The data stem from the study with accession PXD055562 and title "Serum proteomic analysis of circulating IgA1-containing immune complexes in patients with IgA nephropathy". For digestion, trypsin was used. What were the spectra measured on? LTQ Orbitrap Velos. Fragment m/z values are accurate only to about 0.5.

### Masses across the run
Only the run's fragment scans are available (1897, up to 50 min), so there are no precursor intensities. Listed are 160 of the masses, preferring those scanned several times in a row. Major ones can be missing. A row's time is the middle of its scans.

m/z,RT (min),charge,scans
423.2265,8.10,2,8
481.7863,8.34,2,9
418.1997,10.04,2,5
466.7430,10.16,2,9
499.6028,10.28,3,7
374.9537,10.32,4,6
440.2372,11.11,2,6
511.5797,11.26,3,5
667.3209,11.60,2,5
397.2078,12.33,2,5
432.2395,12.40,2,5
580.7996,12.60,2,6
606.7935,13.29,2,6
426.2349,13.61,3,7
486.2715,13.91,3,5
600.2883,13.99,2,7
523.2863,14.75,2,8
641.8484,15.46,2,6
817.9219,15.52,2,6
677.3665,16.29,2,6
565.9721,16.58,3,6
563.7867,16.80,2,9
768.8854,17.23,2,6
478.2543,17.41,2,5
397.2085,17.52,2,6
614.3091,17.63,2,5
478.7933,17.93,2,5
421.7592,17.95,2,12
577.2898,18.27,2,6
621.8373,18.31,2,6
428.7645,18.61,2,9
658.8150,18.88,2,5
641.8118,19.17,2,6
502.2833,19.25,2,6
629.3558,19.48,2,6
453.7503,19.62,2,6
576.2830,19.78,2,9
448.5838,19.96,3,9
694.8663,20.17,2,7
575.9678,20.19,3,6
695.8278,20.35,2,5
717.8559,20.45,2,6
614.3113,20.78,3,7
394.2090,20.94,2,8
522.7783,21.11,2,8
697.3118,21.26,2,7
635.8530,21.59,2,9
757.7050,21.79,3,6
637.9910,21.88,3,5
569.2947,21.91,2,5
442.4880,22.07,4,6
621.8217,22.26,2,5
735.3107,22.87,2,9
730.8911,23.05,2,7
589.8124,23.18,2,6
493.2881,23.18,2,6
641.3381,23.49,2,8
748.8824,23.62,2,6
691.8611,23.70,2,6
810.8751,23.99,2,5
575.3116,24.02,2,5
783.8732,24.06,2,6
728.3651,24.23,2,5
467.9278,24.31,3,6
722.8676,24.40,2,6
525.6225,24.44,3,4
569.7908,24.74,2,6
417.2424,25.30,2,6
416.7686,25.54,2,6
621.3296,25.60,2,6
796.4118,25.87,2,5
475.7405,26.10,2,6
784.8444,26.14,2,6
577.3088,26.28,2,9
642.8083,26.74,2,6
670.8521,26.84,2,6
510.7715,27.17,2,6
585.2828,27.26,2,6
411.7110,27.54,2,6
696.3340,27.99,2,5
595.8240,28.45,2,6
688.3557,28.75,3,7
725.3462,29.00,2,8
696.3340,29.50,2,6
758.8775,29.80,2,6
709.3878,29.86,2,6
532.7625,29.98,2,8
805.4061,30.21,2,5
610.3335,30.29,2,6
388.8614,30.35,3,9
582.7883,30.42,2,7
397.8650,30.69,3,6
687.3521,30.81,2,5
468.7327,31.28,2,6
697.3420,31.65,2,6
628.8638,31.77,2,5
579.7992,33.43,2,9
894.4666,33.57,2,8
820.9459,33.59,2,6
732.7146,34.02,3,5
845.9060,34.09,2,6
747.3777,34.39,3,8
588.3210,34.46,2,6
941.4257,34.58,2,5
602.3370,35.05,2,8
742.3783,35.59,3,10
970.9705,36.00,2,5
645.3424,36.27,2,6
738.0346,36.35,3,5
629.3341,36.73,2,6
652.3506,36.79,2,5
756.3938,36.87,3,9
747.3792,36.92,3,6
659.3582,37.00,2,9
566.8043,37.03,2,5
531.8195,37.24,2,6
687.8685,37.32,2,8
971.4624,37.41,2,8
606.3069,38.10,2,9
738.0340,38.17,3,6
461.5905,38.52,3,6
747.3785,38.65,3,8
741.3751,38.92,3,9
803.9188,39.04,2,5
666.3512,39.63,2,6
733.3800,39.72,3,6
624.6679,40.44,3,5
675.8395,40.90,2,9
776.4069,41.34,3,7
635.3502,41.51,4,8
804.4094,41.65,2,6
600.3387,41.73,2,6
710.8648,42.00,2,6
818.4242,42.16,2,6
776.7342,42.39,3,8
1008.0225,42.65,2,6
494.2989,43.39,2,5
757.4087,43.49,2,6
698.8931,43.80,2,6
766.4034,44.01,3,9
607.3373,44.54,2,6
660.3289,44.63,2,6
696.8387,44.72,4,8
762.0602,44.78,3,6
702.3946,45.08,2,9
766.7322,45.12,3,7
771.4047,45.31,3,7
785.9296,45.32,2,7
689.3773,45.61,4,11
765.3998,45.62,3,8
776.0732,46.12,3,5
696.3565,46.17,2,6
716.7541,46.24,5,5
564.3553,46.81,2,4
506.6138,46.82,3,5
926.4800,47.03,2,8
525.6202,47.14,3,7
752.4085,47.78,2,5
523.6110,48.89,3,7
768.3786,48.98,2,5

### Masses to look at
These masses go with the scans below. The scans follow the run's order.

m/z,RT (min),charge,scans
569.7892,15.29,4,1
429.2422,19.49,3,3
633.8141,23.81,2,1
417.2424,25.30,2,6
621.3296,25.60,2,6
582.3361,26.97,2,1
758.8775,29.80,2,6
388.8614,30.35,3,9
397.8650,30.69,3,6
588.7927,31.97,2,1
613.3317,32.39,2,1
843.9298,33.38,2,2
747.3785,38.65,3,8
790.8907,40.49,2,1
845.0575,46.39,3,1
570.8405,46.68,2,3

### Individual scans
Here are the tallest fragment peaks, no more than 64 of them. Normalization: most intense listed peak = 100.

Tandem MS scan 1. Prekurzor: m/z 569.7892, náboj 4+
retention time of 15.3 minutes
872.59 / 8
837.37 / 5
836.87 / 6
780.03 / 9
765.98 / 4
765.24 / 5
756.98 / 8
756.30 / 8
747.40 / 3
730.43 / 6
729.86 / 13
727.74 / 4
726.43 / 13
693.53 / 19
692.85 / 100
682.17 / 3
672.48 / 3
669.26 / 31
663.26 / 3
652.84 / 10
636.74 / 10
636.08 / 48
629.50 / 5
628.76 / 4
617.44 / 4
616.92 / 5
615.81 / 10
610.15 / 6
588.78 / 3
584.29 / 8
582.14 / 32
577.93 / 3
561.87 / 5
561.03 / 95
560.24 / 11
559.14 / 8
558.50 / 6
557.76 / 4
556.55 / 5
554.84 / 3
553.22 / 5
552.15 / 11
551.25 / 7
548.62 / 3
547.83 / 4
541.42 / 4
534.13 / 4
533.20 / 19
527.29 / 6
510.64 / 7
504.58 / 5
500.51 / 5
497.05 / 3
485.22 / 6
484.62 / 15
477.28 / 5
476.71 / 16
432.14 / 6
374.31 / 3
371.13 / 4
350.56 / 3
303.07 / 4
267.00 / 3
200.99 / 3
Top candidate: not identified

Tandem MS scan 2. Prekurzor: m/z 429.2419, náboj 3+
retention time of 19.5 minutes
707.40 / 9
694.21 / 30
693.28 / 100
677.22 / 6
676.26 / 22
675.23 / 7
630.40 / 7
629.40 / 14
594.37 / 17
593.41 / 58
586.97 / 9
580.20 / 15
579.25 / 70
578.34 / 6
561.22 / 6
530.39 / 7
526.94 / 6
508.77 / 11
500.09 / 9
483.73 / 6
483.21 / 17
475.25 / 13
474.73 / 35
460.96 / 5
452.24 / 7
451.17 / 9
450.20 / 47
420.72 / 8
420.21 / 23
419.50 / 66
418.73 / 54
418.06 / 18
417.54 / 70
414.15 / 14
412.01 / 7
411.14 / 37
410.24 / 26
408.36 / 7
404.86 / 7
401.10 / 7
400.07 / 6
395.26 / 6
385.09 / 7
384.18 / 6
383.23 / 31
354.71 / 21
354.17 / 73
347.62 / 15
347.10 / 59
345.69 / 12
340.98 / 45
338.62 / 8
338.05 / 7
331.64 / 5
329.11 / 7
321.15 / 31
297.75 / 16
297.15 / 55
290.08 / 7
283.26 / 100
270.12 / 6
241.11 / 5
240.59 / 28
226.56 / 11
Top candidate: IRIPLNEESSK
Estimated probability: 0.99
Marked peaks: {"b4²⁺": 240.59, "b2": 270.12, "y5²⁺": 290.08, "b5²⁺": 297.15, "y3": 321.15, "y6²⁺": 347.10, "b6²⁺": 354.17, "b3": 383.23, "b3 13C": 384.18, "y4": 450.20, "y4 13C": 451.17, "b8²⁺": 483.21, "y9²⁺": 508.77, "b9²⁺": 526.94, "y5": 579.25, "y5 13C": 580.20, "y10²⁺": 586.97, "b5": 593.41, "b5 13C": 594.37, "y6-H2O": 675.23, "y6-NH3": 676.26, "y6-NH3 13C": 677.22, "y6": 693.28, "y6 13C": 694.21, "b6": 707.40}

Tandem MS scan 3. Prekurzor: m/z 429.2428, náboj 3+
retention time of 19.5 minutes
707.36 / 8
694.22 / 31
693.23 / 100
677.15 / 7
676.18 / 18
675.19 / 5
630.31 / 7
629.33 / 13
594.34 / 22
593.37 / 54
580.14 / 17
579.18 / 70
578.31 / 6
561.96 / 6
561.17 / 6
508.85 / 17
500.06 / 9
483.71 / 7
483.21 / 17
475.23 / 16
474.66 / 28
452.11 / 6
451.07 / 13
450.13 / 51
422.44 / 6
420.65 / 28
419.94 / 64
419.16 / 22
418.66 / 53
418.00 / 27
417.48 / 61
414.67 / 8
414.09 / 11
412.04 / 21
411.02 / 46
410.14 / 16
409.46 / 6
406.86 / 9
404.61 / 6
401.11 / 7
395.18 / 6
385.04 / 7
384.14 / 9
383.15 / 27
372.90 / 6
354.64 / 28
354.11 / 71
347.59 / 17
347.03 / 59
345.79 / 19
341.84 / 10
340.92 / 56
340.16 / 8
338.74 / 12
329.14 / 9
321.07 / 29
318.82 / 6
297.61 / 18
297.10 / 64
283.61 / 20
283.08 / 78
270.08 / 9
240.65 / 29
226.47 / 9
Same precursor as scan 2 and at about the same time. Shared peaks include that scan's b6²⁺, b8²⁺, y3, y4, y5, y6, y6²⁺ and y9²⁺.
Top candidate: IRIPLNEESSK
Estimated probability: 0.99
Marked peaks: {"b4²⁺": 240.65, "b2": 270.08, "b5²⁺": 297.10, "y3": 321.07, "y6²⁺": 347.03, "b6²⁺": 354.11, "b3": 383.15, "b3 13C": 384.14, "y4": 450.13, "y4 13C": 451.07, "b8²⁺": 483.21, "y9²⁺": 508.85, "y5": 579.18, "y5 13C": 580.14, "b5": 593.37, "b5 13C": 594.34, "y6-H2O": 675.19, "y6": 693.23, "y6 13C": 694.22, "b6": 707.36}

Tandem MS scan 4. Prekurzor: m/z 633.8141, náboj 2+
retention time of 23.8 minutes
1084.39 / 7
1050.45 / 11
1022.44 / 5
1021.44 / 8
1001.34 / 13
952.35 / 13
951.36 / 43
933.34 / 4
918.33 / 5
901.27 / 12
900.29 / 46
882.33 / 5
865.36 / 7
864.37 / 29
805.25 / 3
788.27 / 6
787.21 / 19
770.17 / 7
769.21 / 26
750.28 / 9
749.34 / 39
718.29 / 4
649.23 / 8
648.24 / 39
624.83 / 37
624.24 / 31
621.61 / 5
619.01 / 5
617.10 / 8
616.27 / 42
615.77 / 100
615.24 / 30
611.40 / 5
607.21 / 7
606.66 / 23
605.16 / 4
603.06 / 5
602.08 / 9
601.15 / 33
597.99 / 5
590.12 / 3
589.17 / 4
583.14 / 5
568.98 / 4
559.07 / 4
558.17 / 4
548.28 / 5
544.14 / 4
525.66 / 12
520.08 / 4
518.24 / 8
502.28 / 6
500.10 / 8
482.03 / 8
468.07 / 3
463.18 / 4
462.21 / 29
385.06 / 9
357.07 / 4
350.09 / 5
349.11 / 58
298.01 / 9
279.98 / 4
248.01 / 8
Top candidate: ESVSDTWITTK
Estimated probability: 0.99
Marked peaks: {"y2": 248.01, "b3-H2O": 298.01, "y3": 349.11, "y3 13C": 350.09, "b4-H2O": 385.06, "y4": 462.21, "y4 13C": 463.18, "b5-H2O": 500.10, "b5": 518.24, "y9²⁺": 525.66, "b6-H2O": 601.15, "b6-H2O 13C": 602.08, "precursor-H2O²⁺": 624.83, "y5": 648.24, "y5 13C": 649.23, "y6": 749.34, "y6 13C": 750.28, "b7-H2O": 787.21, "b7-H2O 13C": 788.27, "b7": 805.25, "y7": 864.37, "y7 13C": 865.36, "b8-H2O": 900.29, "b8-H2O 13C": 901.27, "b8": 918.33, "y8-H2O": 933.34, "y8": 951.36, "y8 13C": 952.35, "b9-H2O": 1001.34, "y9": 1050.45}

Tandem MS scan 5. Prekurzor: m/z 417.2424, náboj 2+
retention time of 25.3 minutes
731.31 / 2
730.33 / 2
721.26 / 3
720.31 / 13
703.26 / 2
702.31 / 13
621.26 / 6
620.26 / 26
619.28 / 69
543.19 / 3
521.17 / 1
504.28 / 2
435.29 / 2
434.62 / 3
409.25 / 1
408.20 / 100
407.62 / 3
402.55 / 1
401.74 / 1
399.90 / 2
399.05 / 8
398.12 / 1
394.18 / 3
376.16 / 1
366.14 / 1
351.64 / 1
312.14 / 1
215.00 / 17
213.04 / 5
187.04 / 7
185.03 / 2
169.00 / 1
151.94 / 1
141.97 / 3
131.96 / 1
Top candidate: LTDKPFL
Estimated probability: 0.99
Marked peaks: {"a2": 187.04, "b2": 215.00, "y3": 376.16, "precursor-H2O²⁺": 408.20, "y4": 504.28, "y5": 619.28, "y5 13C": 620.26, "b6": 702.31, "y6": 720.31, "y6 13C": 721.26}

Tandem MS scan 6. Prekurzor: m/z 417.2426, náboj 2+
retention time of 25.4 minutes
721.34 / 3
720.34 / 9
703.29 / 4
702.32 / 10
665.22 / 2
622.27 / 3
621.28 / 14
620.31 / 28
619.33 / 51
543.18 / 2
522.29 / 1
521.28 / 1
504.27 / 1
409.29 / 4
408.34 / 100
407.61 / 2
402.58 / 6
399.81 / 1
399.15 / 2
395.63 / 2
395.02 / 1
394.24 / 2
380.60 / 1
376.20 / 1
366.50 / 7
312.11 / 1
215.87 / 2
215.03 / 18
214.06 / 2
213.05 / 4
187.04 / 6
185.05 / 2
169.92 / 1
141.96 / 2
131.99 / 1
The same precursor as scan 5 and at about the same time. The peaks in common include scan 5's b2, b6, y5 and y6.
Top candidate: LTDKPFL
Estimated probability: 0.99
Marked peaks: {"a2": 187.04, "b2": 215.03, "precursor-H2O²⁺": 408.34, "y5": 619.33, "b6": 702.32, "y6": 720.34, "y6 13C": 721.34}

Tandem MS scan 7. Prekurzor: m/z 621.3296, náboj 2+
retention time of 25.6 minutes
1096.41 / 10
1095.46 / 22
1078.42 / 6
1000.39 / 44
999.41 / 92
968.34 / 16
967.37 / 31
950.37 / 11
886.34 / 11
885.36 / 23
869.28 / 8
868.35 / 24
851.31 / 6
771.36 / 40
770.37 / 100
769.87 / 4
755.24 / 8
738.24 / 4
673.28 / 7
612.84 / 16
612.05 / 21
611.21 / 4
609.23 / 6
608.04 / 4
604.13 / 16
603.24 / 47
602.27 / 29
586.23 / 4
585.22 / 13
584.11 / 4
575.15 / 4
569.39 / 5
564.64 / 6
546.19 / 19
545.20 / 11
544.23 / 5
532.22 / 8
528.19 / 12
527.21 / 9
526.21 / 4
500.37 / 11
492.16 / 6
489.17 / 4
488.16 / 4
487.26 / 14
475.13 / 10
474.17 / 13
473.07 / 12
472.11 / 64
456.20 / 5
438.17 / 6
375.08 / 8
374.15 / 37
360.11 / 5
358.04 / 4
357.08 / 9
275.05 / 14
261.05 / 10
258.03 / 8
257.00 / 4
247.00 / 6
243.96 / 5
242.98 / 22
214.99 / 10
Top candidate: unassigned

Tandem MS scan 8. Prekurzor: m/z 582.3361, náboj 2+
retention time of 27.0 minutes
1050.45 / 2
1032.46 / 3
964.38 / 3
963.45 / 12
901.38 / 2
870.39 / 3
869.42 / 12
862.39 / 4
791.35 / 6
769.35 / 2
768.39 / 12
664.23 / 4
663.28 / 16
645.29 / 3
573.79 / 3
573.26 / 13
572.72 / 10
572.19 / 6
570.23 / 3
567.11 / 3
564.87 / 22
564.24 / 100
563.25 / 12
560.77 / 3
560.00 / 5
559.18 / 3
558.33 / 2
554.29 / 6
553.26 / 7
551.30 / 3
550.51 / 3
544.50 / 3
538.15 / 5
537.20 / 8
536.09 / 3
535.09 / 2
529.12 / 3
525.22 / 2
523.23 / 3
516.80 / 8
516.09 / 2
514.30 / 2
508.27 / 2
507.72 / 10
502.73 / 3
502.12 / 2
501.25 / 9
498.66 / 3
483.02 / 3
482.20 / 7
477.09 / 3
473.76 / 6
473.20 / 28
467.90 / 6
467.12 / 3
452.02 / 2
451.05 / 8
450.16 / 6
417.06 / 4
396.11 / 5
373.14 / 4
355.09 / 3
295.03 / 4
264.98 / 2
Top candidate: ISTAKPGITYL
Estimated probability: 0.99
Marked peaks: {"y2": 295.03, "b4-H2O": 355.09, "b4": 373.14, "y3": 396.11, "a5 or y9-H2O²⁺": 473.20, "b5": 501.25, "b5 13C": 502.12, "b10-H2O²⁺": 507.72, "b10²⁺ or y10-H2O²⁺": 516.80, "precursor-H2O²⁺": 573.26, "y6-H2O": 645.29, "y6": 663.28, "y6 13C": 664.23, "b8": 768.39, "b8 13C": 769.35, "y7": 791.35, "y8": 862.39, "b9": 869.42, "b9 13C": 870.39, "y9": 963.45, "y9 13C": 964.38, "y10": 1050.45}

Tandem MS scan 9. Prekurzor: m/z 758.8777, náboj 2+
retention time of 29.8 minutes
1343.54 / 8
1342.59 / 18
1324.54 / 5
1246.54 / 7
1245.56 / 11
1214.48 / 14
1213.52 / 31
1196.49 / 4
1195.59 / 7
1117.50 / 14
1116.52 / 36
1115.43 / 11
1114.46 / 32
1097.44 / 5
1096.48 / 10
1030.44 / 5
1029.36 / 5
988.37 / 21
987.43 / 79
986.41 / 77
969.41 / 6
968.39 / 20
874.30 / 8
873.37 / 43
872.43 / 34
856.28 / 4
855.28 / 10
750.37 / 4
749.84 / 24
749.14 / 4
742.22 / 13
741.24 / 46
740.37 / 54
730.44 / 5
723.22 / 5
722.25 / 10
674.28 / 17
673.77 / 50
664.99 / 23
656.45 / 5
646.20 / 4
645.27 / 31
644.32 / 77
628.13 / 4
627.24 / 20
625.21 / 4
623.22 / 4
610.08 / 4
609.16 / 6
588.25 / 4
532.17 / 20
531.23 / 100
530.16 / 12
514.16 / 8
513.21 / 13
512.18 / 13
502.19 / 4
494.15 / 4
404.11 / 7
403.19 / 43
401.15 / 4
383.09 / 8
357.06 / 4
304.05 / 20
Top candidate: GLTEEDLDIQVER
Estimated probability: 0.99
Marked peaks: {"y2": 304.05, "b4-H2O": 383.09, "b4": 401.15, "y3": 403.19, "y3 13C": 404.11, "y8²⁺": 494.15, "a5": 502.19, "b5-H2O": 512.18, "y4-H2O or b5-NH3": 513.21, "b5": 530.16, "y4": 531.23, "y4 13C": 532.17, "y10²⁺": 623.22, "b6-H2O": 627.24, "b6-H2O 13C": 628.13, "y5": 644.32, "y11-H2O²⁺": 664.99, "y11²⁺": 673.77, "b7-H2O": 740.37, "precursor-H2O²⁺": 749.84, "b8-H2O": 855.28, "b8-H2O 13C": 856.28, "y7": 872.43, "b8": 873.37, "b8 13C": 874.30, "b9-H2O": 968.39, "b9": 986.41, "y8": 987.43, "y8 13C": 988.37, "b10-H2O": 1096.48, "b10": 1114.46, "b10 13C": 1115.43, "y9": 1116.52, "y9 13C": 1117.50, "b11-H2O": 1195.59, "b11": 1213.52, "b11 13C": 1214.48, "y10": 1245.56, "y10 13C": 1246.54, "b12-H2O": 1324.54, "b12": 1342.59, "b12 13C": 1343.54}

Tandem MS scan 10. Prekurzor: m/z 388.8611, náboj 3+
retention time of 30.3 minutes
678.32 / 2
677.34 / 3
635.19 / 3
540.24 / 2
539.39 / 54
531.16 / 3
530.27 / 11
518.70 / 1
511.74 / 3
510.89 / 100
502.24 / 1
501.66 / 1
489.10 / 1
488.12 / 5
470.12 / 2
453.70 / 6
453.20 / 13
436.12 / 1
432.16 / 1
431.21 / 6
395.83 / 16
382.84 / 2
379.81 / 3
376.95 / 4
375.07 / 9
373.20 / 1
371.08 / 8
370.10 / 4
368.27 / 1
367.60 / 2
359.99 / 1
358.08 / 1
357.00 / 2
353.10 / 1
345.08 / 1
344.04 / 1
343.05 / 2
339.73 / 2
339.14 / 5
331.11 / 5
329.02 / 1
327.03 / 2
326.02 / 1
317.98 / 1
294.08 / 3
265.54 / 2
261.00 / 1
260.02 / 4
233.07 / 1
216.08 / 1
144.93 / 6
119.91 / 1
Top candidate: SGDDLFVHFK
Estimated probability: 0.99
Marked peaks: {"b2": 144.93, "b3": 260.02, "y2": 294.08, "y5²⁺": 339.14, "b4-H2O": 357.00, "b4": 375.07, "y6²⁺": 395.83, "y3": 431.21, "y3 13C": 432.16, "y7²⁺": 453.20, "b5": 488.12, "b5 13C": 489.10, "y8²⁺": 510.89, "y4": 530.27, "y4 13C": 531.16, "y9²⁺": 539.39, "b6": 635.19, "y5": 677.34, "y5 13C": 678.32}

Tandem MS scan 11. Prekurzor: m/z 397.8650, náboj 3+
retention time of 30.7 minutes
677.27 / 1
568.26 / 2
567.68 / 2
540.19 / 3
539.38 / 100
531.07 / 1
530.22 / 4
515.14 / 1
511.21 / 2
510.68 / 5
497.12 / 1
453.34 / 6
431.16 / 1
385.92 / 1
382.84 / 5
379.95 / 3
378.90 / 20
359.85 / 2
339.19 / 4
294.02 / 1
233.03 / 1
Top candidate: GGGDDLFVHFK
Estimated probability: 0.99
Marked peaks: {"y5²⁺": 339.19, "y10³⁺": 378.90, "y7²⁺": 453.34, "y8²⁺": 510.68, "b6": 515.14, "y4": 530.22, "y4 13C": 531.07, "y9²⁺": 539.38, "y10²⁺": 567.68, "y5": 677.27}

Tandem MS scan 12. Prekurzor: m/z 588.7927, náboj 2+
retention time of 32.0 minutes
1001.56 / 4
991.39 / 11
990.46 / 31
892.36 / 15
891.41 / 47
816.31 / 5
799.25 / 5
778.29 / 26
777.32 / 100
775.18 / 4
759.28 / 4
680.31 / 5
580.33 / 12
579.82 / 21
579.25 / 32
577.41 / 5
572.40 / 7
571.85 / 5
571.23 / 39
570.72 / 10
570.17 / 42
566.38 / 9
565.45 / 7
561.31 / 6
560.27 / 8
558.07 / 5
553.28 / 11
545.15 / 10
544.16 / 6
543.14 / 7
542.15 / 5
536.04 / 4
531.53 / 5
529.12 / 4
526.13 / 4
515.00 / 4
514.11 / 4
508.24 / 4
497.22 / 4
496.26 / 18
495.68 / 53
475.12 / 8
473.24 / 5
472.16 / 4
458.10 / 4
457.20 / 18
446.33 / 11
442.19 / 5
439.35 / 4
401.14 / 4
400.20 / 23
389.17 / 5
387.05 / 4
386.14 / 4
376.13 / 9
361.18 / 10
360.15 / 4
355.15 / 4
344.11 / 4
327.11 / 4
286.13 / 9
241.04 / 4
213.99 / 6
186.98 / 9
Top candidate: SVVNPDGFWR
Estimated probability: 0.99
Marked peaks: {"b2": 186.98, "b3": 286.13, "y2-NH3": 344.11, "y2": 361.18, "y6²⁺": 389.17, "b4": 400.20, "b4 13C": 401.14, "y7²⁺": 446.33, "y8²⁺": 495.68, "b5": 497.22, "y3": 508.24, "y9²⁺": 545.15, "precursor-H2O²⁺": 579.82, "y5": 680.31, "y6-H2O": 759.28, "y6": 777.32, "y6 13C": 778.29, "b8-NH3": 799.25, "b8": 816.31, "y7": 891.41, "y7 13C": 892.36, "y8": 990.46, "y8 13C": 991.39}

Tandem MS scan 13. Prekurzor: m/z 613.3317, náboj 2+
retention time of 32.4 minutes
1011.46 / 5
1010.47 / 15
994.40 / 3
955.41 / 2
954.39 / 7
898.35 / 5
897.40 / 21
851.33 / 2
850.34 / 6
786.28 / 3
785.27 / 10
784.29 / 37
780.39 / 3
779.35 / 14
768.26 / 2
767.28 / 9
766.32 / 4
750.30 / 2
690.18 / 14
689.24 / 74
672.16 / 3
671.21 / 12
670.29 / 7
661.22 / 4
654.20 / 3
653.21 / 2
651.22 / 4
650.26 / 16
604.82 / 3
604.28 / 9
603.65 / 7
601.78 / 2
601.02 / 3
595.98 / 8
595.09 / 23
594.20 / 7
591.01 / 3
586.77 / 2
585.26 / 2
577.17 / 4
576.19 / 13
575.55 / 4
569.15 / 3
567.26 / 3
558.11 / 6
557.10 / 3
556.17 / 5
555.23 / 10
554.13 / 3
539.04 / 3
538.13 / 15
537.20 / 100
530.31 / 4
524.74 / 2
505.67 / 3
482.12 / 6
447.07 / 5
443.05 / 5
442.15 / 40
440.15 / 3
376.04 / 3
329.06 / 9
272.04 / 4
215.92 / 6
Top candidate: not identified

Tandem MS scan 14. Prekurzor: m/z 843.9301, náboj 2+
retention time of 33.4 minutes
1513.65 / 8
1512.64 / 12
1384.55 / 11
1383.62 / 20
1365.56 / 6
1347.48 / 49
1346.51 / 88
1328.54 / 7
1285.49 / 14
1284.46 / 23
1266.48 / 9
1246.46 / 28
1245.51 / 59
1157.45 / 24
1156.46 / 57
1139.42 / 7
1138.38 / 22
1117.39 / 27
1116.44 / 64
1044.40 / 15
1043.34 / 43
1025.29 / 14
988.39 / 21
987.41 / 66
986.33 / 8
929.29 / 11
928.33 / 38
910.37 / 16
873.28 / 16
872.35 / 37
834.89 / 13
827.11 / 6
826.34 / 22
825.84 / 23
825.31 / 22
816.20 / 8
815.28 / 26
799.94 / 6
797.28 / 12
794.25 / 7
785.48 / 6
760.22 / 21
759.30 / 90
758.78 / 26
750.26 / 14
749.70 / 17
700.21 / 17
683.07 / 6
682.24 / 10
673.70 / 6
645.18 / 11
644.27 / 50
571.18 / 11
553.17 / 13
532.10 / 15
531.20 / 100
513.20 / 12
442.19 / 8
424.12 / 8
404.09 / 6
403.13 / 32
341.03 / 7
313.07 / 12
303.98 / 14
Against scan 9, this peptide measures about 170.10 Da heavier. Shared peaks include scan 9's y3, y4, y5, y7, y8, y9, y10 and y11²⁺. Moved by the same mass: that scan's b4 to 571.18 (b6 here), b5 to 700.21 (b7 here), b8 to 1043.34 (b10 here), b9 to 1156.46 (b11 here), b10 to 1284.46 (b12 here).
Top candidate: VAGLTEEDLDIQVER
Estimated probability: 0.99
Marked peaks: {"y2": 303.98, "a4": 313.07, "b4": 341.03, "y3": 403.13, "y3 13C": 404.09, "b5-H2O": 424.12, "b5": 442.19, "y4-H2O": 513.20, "y4": 531.20, "y4 13C": 532.10, "b6-H2O": 553.17, "b6": 571.18, "y5": 644.27, "y5 13C": 645.18, "y11²⁺": 673.70, "b7-H2O": 682.24, "b7-H2O 13C": 683.07, "b7": 700.21, "y13²⁺": 758.78, "y6": 759.30, "y6 13C": 760.22, "y14-H2O²⁺": 785.48, "y14²⁺": 794.25, "b8-H2O": 797.28, "b8": 815.28, "b8 13C": 816.20, "precursor-H2O²⁺": 834.89, "y7": 872.35, "y7 13C": 873.28, "b9-H2O": 910.37, "b9": 928.33, "b9 13C": 929.29, "y8": 987.41, "y8 13C": 988.39, "b10-H2O": 1025.29, "b10": 1043.34, "b10 13C": 1044.40, "y9": 1116.44, "y9 13C": 1117.39, "b11-H2O": 1138.38, "b11-H2O 13C": 1139.42, "b11": 1156.46, "b11 13C": 1157.45, "y10": 1245.51, "y10 13C": 1246.46, "b12-H2O": 1266.48, "b12": 1284.46, "b12 13C": 1285.49, "y11-H2O": 1328.54, "y11": 1346.51, "y11 13C": 1347.48, "b13-H2O": 1365.56, "b13": 1383.62, "b13 13C": 1384.55, "b14": 1512.64, "b14 13C": 1513.65}

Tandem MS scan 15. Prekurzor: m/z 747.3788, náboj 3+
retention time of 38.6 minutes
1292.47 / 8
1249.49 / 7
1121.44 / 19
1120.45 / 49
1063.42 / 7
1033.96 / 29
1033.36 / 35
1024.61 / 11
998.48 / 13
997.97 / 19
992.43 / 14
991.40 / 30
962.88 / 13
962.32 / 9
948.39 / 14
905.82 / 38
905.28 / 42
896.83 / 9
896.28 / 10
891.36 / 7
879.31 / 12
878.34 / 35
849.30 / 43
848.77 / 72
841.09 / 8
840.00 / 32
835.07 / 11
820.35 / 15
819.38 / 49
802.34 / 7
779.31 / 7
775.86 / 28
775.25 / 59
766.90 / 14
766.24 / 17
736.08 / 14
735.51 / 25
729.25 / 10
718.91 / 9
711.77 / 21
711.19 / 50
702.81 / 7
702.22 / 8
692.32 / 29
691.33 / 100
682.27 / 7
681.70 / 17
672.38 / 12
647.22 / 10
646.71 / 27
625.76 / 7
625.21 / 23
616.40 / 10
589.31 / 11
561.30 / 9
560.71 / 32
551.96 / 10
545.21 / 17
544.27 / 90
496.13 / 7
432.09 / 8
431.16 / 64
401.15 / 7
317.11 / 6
Top candidate: DDAGHLRLIAGEFDGQKGPSR with an M+1 precursor
Estimated probability: 0.80
Also possible: MHAIVLADPSQADAFELGQAR - 0.10
Another sequence also explains some of the peaks.
Marked peaks for the leading candidate: {"y5": 544.27, "y5 13C": 545.21, "y10²⁺ or b11²⁺": 560.71, "y11²⁺": 589.31, "y12²⁺ or b12²⁺": 625.21, "y18³⁺": 646.71, "y6": 672.38, "y13²⁺": 681.70, "y7": 729.25, "b15-H2O²⁺": 775.25, "b16²⁺": 848.77, "b8": 878.34, "b8 13C": 879.31, "y9": 991.40, "y9 13C": 992.43, "b20²⁺": 1033.36, "y10": 1120.45, "y10 13C": 1121.44}

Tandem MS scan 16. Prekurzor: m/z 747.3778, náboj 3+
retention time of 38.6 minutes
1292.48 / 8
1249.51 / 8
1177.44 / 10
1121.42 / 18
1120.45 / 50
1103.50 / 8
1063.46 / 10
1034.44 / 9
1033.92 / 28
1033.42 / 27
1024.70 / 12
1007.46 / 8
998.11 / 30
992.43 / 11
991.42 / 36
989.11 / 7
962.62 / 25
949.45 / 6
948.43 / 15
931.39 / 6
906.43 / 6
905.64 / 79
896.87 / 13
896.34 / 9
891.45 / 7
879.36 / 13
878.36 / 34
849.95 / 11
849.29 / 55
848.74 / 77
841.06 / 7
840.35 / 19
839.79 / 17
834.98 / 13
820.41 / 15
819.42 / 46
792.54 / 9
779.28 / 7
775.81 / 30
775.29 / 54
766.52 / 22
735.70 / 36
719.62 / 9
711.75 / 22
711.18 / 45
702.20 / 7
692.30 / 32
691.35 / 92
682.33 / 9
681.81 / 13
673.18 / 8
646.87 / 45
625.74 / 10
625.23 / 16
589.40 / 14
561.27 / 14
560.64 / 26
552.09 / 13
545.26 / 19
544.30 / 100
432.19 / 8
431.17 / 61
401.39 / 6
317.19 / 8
Top candidate: MHAIVLADPSQADAFELGQAR
Estimated probability: 0.90
Marked peaks: {"y4": 431.17, "y4 13C": 432.19, "y5": 544.30, "y5 13C": 545.26, "y12²⁺": 646.87, "y6": 673.18, "b14²⁺": 711.18, "y15-H2O²⁺": 779.28, "b16²⁺": 848.74, "y8": 891.45, "b17²⁺": 905.64, "b9": 948.43, "b9 13C": 949.45, "b19-H2O²⁺": 989.11, "b19²⁺": 998.11, "b20-H2O²⁺": 1024.70, "b20²⁺": 1033.92, "y12": 1292.48}

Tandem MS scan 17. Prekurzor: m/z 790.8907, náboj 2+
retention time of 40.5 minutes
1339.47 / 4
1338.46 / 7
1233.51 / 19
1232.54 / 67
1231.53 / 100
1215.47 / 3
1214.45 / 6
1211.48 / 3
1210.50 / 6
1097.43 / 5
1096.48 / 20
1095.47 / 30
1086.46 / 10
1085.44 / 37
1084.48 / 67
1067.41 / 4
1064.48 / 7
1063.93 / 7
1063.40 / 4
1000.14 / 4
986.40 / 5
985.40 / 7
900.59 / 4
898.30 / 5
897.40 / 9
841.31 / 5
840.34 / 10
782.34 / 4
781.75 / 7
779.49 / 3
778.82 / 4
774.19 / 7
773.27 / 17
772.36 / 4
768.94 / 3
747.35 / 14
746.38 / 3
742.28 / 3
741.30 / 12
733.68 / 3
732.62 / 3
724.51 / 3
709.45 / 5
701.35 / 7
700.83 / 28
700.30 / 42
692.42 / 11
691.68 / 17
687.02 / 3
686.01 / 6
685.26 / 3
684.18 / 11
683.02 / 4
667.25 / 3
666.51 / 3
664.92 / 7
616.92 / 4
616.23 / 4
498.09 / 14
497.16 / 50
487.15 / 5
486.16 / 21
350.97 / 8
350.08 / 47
Top candidate: NKQDPTGPFVFPAY
Estimated probability: 0.99
Marked peaks: {"y3": 350.08, "y3 13C": 350.97, "b4": 486.16, "b4 13C": 487.15, "y4": 497.16, "y4 13C": 498.09, "b6-NH3": 667.25, "b6": 684.18, "b6 13C": 685.26, "b13²⁺": 700.30, "b7": 741.30, "b7 13C": 742.28, "y7": 840.34, "y7 13C": 841.31, "y8": 897.40, "y8 13C": 898.30, "b9": 985.40, "b9 13C": 986.40, "b10-NH3": 1067.41, "b10": 1084.48, "b10 13C": 1085.44, "y10": 1095.47, "y10 13C": 1096.48, "y11": 1210.50, "y11 13C": 1211.48, "b11-NH3": 1214.45, "b11-NH3 13C": 1215.47, "b11": 1231.53, "b11 13C": 1232.54}

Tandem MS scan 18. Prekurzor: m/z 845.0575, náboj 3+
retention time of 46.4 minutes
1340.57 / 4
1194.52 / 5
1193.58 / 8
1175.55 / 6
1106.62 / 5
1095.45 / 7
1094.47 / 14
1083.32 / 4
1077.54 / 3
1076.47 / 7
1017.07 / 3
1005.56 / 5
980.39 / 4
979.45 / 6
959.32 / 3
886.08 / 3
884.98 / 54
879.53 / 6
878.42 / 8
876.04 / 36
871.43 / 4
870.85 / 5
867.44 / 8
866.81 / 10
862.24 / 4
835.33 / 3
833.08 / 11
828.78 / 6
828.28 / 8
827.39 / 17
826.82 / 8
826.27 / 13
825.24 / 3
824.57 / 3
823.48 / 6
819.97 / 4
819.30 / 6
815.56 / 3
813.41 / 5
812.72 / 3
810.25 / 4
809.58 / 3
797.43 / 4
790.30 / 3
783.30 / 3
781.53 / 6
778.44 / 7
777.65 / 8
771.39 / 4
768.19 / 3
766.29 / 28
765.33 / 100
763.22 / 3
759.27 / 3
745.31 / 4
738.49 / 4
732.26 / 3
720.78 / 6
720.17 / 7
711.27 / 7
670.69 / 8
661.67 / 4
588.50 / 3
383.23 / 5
Top candidate: SKEDSFEMEGTVVDTLPNTMFR
Estimated probability: 0.90
Marked peaks: {"y6": 765.33, "y6 13C": 766.29, "b14²⁺": 777.65, "b16-H2O²⁺": 876.04, "y7": 878.42, "b16²⁺": 884.98, "y8": 979.45, "y8 13C": 980.39, "y9-H2O": 1076.47, "b9": 1083.32, "y9": 1094.47, "y9 13C": 1095.45, "b20²⁺": 1106.62, "y10-H2O": 1175.55, "y10": 1193.58, "y10 13C": 1194.52, "b12": 1340.57}

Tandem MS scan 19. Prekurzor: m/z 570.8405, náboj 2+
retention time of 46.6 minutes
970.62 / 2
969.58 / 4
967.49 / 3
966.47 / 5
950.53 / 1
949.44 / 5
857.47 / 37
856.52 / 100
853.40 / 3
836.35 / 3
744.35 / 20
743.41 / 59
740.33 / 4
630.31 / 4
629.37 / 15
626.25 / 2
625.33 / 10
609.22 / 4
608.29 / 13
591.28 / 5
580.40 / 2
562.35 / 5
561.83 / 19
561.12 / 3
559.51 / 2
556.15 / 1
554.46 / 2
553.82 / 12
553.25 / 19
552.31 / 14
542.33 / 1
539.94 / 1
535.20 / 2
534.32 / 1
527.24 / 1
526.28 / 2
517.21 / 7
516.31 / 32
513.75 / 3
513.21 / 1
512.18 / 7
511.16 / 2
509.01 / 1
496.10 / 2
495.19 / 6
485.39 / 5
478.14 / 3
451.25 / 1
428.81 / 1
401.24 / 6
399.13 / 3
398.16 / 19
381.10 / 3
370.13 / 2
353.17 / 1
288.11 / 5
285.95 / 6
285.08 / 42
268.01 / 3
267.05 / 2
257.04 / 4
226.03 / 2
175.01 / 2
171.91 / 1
Top candidate: NGLLNIDLLR
Estimated probability: 0.99
Marked peaks: {"y1": 175.01, "a3": 257.04, "b3-H2O": 267.05, "b3-NH3": 268.01, "b3": 285.08, "y2": 288.11, "b4-NH3": 381.10, "b4": 398.16, "b4 13C": 399.13, "y3": 401.24, "y8²⁺": 485.39, "b5-NH3": 495.19, "b5-NH3 13C": 496.10, "b5": 512.18, "b5 13C": 513.21, "y9²⁺": 513.75, "y4": 516.31, "y4 13C": 517.21, "precursor-H2O²⁺": 561.83, "b6-NH3": 608.29, "b6-NH3 13C": 609.22, "b6": 625.33, "b6 13C": 626.25, "y5": 629.37, "y5 13C": 630.31, "b7": 740.33, "y6": 743.41, "y6 13C": 744.35, "b8-NH3": 836.35, "b8": 853.40, "y7": 856.52, "y7 13C": 857.47, "b9-NH3": 949.44, "b9-NH3 13C": 950.53, "b9": 966.47, "b9 13C": 967.49, "y8": 969.58, "y8 13C": 970.62}

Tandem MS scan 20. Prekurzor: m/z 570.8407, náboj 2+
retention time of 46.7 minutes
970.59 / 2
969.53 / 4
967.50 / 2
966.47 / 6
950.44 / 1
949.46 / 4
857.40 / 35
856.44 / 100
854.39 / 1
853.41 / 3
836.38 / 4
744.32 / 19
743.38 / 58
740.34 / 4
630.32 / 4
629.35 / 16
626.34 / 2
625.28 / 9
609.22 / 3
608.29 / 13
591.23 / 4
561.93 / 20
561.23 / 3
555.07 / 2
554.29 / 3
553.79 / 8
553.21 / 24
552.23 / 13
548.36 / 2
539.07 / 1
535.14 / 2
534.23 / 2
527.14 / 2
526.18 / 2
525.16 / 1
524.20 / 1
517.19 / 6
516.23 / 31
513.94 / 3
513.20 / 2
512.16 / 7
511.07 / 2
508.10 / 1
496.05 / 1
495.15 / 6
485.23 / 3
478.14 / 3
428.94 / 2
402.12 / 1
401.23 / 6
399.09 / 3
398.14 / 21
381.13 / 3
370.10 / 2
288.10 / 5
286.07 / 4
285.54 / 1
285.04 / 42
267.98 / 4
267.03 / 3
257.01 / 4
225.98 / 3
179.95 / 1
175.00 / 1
Same precursor as scan 19 and at about the same time. Recurring here: that scan's y2, y3, y4, y5, y6, y7, y8 and y8²⁺.
Top candidate: NGLLNIDLLR
Estimated probability: 0.99
Marked peaks: {"y1": 175.00, "a3": 257.01, "b3-H2O": 267.03, "b3-NH3": 267.98, "b3": 285.04, "y2": 288.10, "a4": 370.10, "b4-NH3": 381.13, "b4": 398.14, "b4 13C": 399.09, "y3": 401.23, "y3 13C": 402.12, "y8²⁺": 485.23, "b5-NH3": 495.15, "b5-NH3 13C": 496.05, "b5": 512.16, "b5 13C": 513.20, "y4": 516.23, "y4 13C": 517.19, "precursor-H2O²⁺": 561.93, "b6-NH3": 608.29, "b6-NH3 13C": 609.22, "b6": 625.28, "b6 13C": 626.34, "y5": 629.35, "y5 13C": 630.32, "b7": 740.34, "y6": 743.38, "y6 13C": 744.32, "b8-NH3": 836.38, "b8": 853.41, "b8 13C": 854.39, "y7": 856.44, "y7 13C": 857.40, "b9-NH3": 949.46, "b9-NH3 13C": 950.44, "b9": 966.47, "b9 13C": 967.50, "y8": 969.53, "y8 13C": 970.59}

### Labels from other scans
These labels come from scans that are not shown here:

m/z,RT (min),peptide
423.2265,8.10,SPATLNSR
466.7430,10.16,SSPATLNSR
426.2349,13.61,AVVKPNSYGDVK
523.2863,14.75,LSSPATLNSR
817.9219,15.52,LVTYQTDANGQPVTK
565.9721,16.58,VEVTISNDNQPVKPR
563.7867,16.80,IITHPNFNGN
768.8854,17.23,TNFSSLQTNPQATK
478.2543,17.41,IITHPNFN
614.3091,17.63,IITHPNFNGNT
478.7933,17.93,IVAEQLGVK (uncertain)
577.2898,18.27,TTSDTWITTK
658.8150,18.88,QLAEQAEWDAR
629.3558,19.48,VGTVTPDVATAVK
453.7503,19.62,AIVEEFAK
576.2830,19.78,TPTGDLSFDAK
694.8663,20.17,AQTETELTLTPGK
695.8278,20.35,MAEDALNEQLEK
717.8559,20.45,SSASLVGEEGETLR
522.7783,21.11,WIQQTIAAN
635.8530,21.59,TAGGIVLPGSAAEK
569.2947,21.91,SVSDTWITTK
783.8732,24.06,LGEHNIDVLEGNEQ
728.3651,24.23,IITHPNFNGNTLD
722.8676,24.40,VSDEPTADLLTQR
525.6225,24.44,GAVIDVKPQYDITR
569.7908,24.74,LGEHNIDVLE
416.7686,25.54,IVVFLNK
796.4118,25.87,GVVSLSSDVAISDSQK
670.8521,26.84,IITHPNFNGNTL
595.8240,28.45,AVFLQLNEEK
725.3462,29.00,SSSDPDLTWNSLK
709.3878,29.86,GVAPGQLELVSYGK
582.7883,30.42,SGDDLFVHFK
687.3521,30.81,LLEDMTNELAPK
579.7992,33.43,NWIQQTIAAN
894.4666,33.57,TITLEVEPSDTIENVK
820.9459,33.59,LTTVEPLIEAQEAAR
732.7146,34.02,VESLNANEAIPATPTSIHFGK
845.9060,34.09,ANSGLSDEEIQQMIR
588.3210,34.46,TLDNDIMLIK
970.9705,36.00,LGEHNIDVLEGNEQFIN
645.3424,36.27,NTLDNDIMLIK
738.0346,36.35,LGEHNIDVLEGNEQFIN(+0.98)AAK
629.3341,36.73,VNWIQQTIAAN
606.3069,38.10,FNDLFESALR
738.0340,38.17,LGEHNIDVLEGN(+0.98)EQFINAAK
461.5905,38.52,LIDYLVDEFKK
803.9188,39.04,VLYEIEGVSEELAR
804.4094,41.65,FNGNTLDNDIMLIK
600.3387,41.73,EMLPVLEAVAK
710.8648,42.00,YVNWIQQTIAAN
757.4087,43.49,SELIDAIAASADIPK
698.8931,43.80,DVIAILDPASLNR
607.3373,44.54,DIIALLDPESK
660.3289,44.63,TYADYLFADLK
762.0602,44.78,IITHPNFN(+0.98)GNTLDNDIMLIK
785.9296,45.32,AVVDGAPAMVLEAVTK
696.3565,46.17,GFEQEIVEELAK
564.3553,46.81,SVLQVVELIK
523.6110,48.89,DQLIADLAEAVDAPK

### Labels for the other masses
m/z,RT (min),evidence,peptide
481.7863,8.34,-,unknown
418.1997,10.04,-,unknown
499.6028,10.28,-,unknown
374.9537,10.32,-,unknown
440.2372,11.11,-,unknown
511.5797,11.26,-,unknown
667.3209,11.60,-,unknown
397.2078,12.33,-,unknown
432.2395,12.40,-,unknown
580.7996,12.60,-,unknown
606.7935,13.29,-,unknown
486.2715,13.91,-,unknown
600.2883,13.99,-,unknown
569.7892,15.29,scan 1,unknown
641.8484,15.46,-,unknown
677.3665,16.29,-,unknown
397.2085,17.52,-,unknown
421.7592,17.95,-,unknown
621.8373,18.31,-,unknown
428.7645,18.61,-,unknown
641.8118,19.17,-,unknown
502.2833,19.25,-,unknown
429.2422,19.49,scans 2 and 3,IRIPLNEESSK
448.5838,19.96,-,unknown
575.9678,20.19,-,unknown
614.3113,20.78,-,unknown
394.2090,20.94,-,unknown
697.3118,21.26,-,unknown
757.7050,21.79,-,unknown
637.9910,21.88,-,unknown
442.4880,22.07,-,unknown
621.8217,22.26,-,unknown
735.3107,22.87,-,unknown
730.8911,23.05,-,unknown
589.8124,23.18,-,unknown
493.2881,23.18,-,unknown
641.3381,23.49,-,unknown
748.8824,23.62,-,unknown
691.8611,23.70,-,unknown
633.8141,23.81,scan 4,ESVSDTWITTK
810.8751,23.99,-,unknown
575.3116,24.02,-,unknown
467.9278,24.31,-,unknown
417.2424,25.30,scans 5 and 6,LTDKPFL
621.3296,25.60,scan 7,unknown
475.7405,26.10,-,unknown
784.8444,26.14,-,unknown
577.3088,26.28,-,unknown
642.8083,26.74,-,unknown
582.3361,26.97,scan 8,ISTAKPGITYL
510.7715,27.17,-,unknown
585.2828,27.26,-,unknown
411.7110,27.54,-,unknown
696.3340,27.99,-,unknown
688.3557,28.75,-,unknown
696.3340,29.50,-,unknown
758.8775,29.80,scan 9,GLTEEDLDIQVER
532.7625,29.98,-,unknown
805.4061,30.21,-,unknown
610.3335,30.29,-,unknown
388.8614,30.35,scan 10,SGDDLFVHFK
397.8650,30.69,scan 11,GGGDDLFVHFK
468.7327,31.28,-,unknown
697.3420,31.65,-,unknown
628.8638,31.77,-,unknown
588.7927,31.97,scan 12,SVVNPDGFWR
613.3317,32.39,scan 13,unknown
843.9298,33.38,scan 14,VAGLTEEDLDIQVER
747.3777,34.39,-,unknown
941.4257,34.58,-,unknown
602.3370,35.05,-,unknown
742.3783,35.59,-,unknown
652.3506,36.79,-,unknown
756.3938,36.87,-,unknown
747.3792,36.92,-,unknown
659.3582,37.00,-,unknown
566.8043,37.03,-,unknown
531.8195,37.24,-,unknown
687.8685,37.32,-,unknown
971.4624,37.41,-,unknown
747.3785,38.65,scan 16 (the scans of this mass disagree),MHAIVLADPSQADAFELGQAR
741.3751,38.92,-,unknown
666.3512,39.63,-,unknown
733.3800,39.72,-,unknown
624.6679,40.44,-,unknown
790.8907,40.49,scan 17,NKQDPTGPFVFPAY
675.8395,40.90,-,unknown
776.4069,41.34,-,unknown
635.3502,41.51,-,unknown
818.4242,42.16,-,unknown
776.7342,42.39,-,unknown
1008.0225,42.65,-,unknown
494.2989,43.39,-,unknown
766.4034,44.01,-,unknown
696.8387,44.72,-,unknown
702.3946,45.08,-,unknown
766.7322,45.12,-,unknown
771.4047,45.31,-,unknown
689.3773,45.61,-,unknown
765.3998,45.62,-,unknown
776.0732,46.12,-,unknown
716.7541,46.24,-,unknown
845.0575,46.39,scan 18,SKEDSFEMEGTVVDTLPNTMFR
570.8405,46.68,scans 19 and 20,NGLLNIDLLR
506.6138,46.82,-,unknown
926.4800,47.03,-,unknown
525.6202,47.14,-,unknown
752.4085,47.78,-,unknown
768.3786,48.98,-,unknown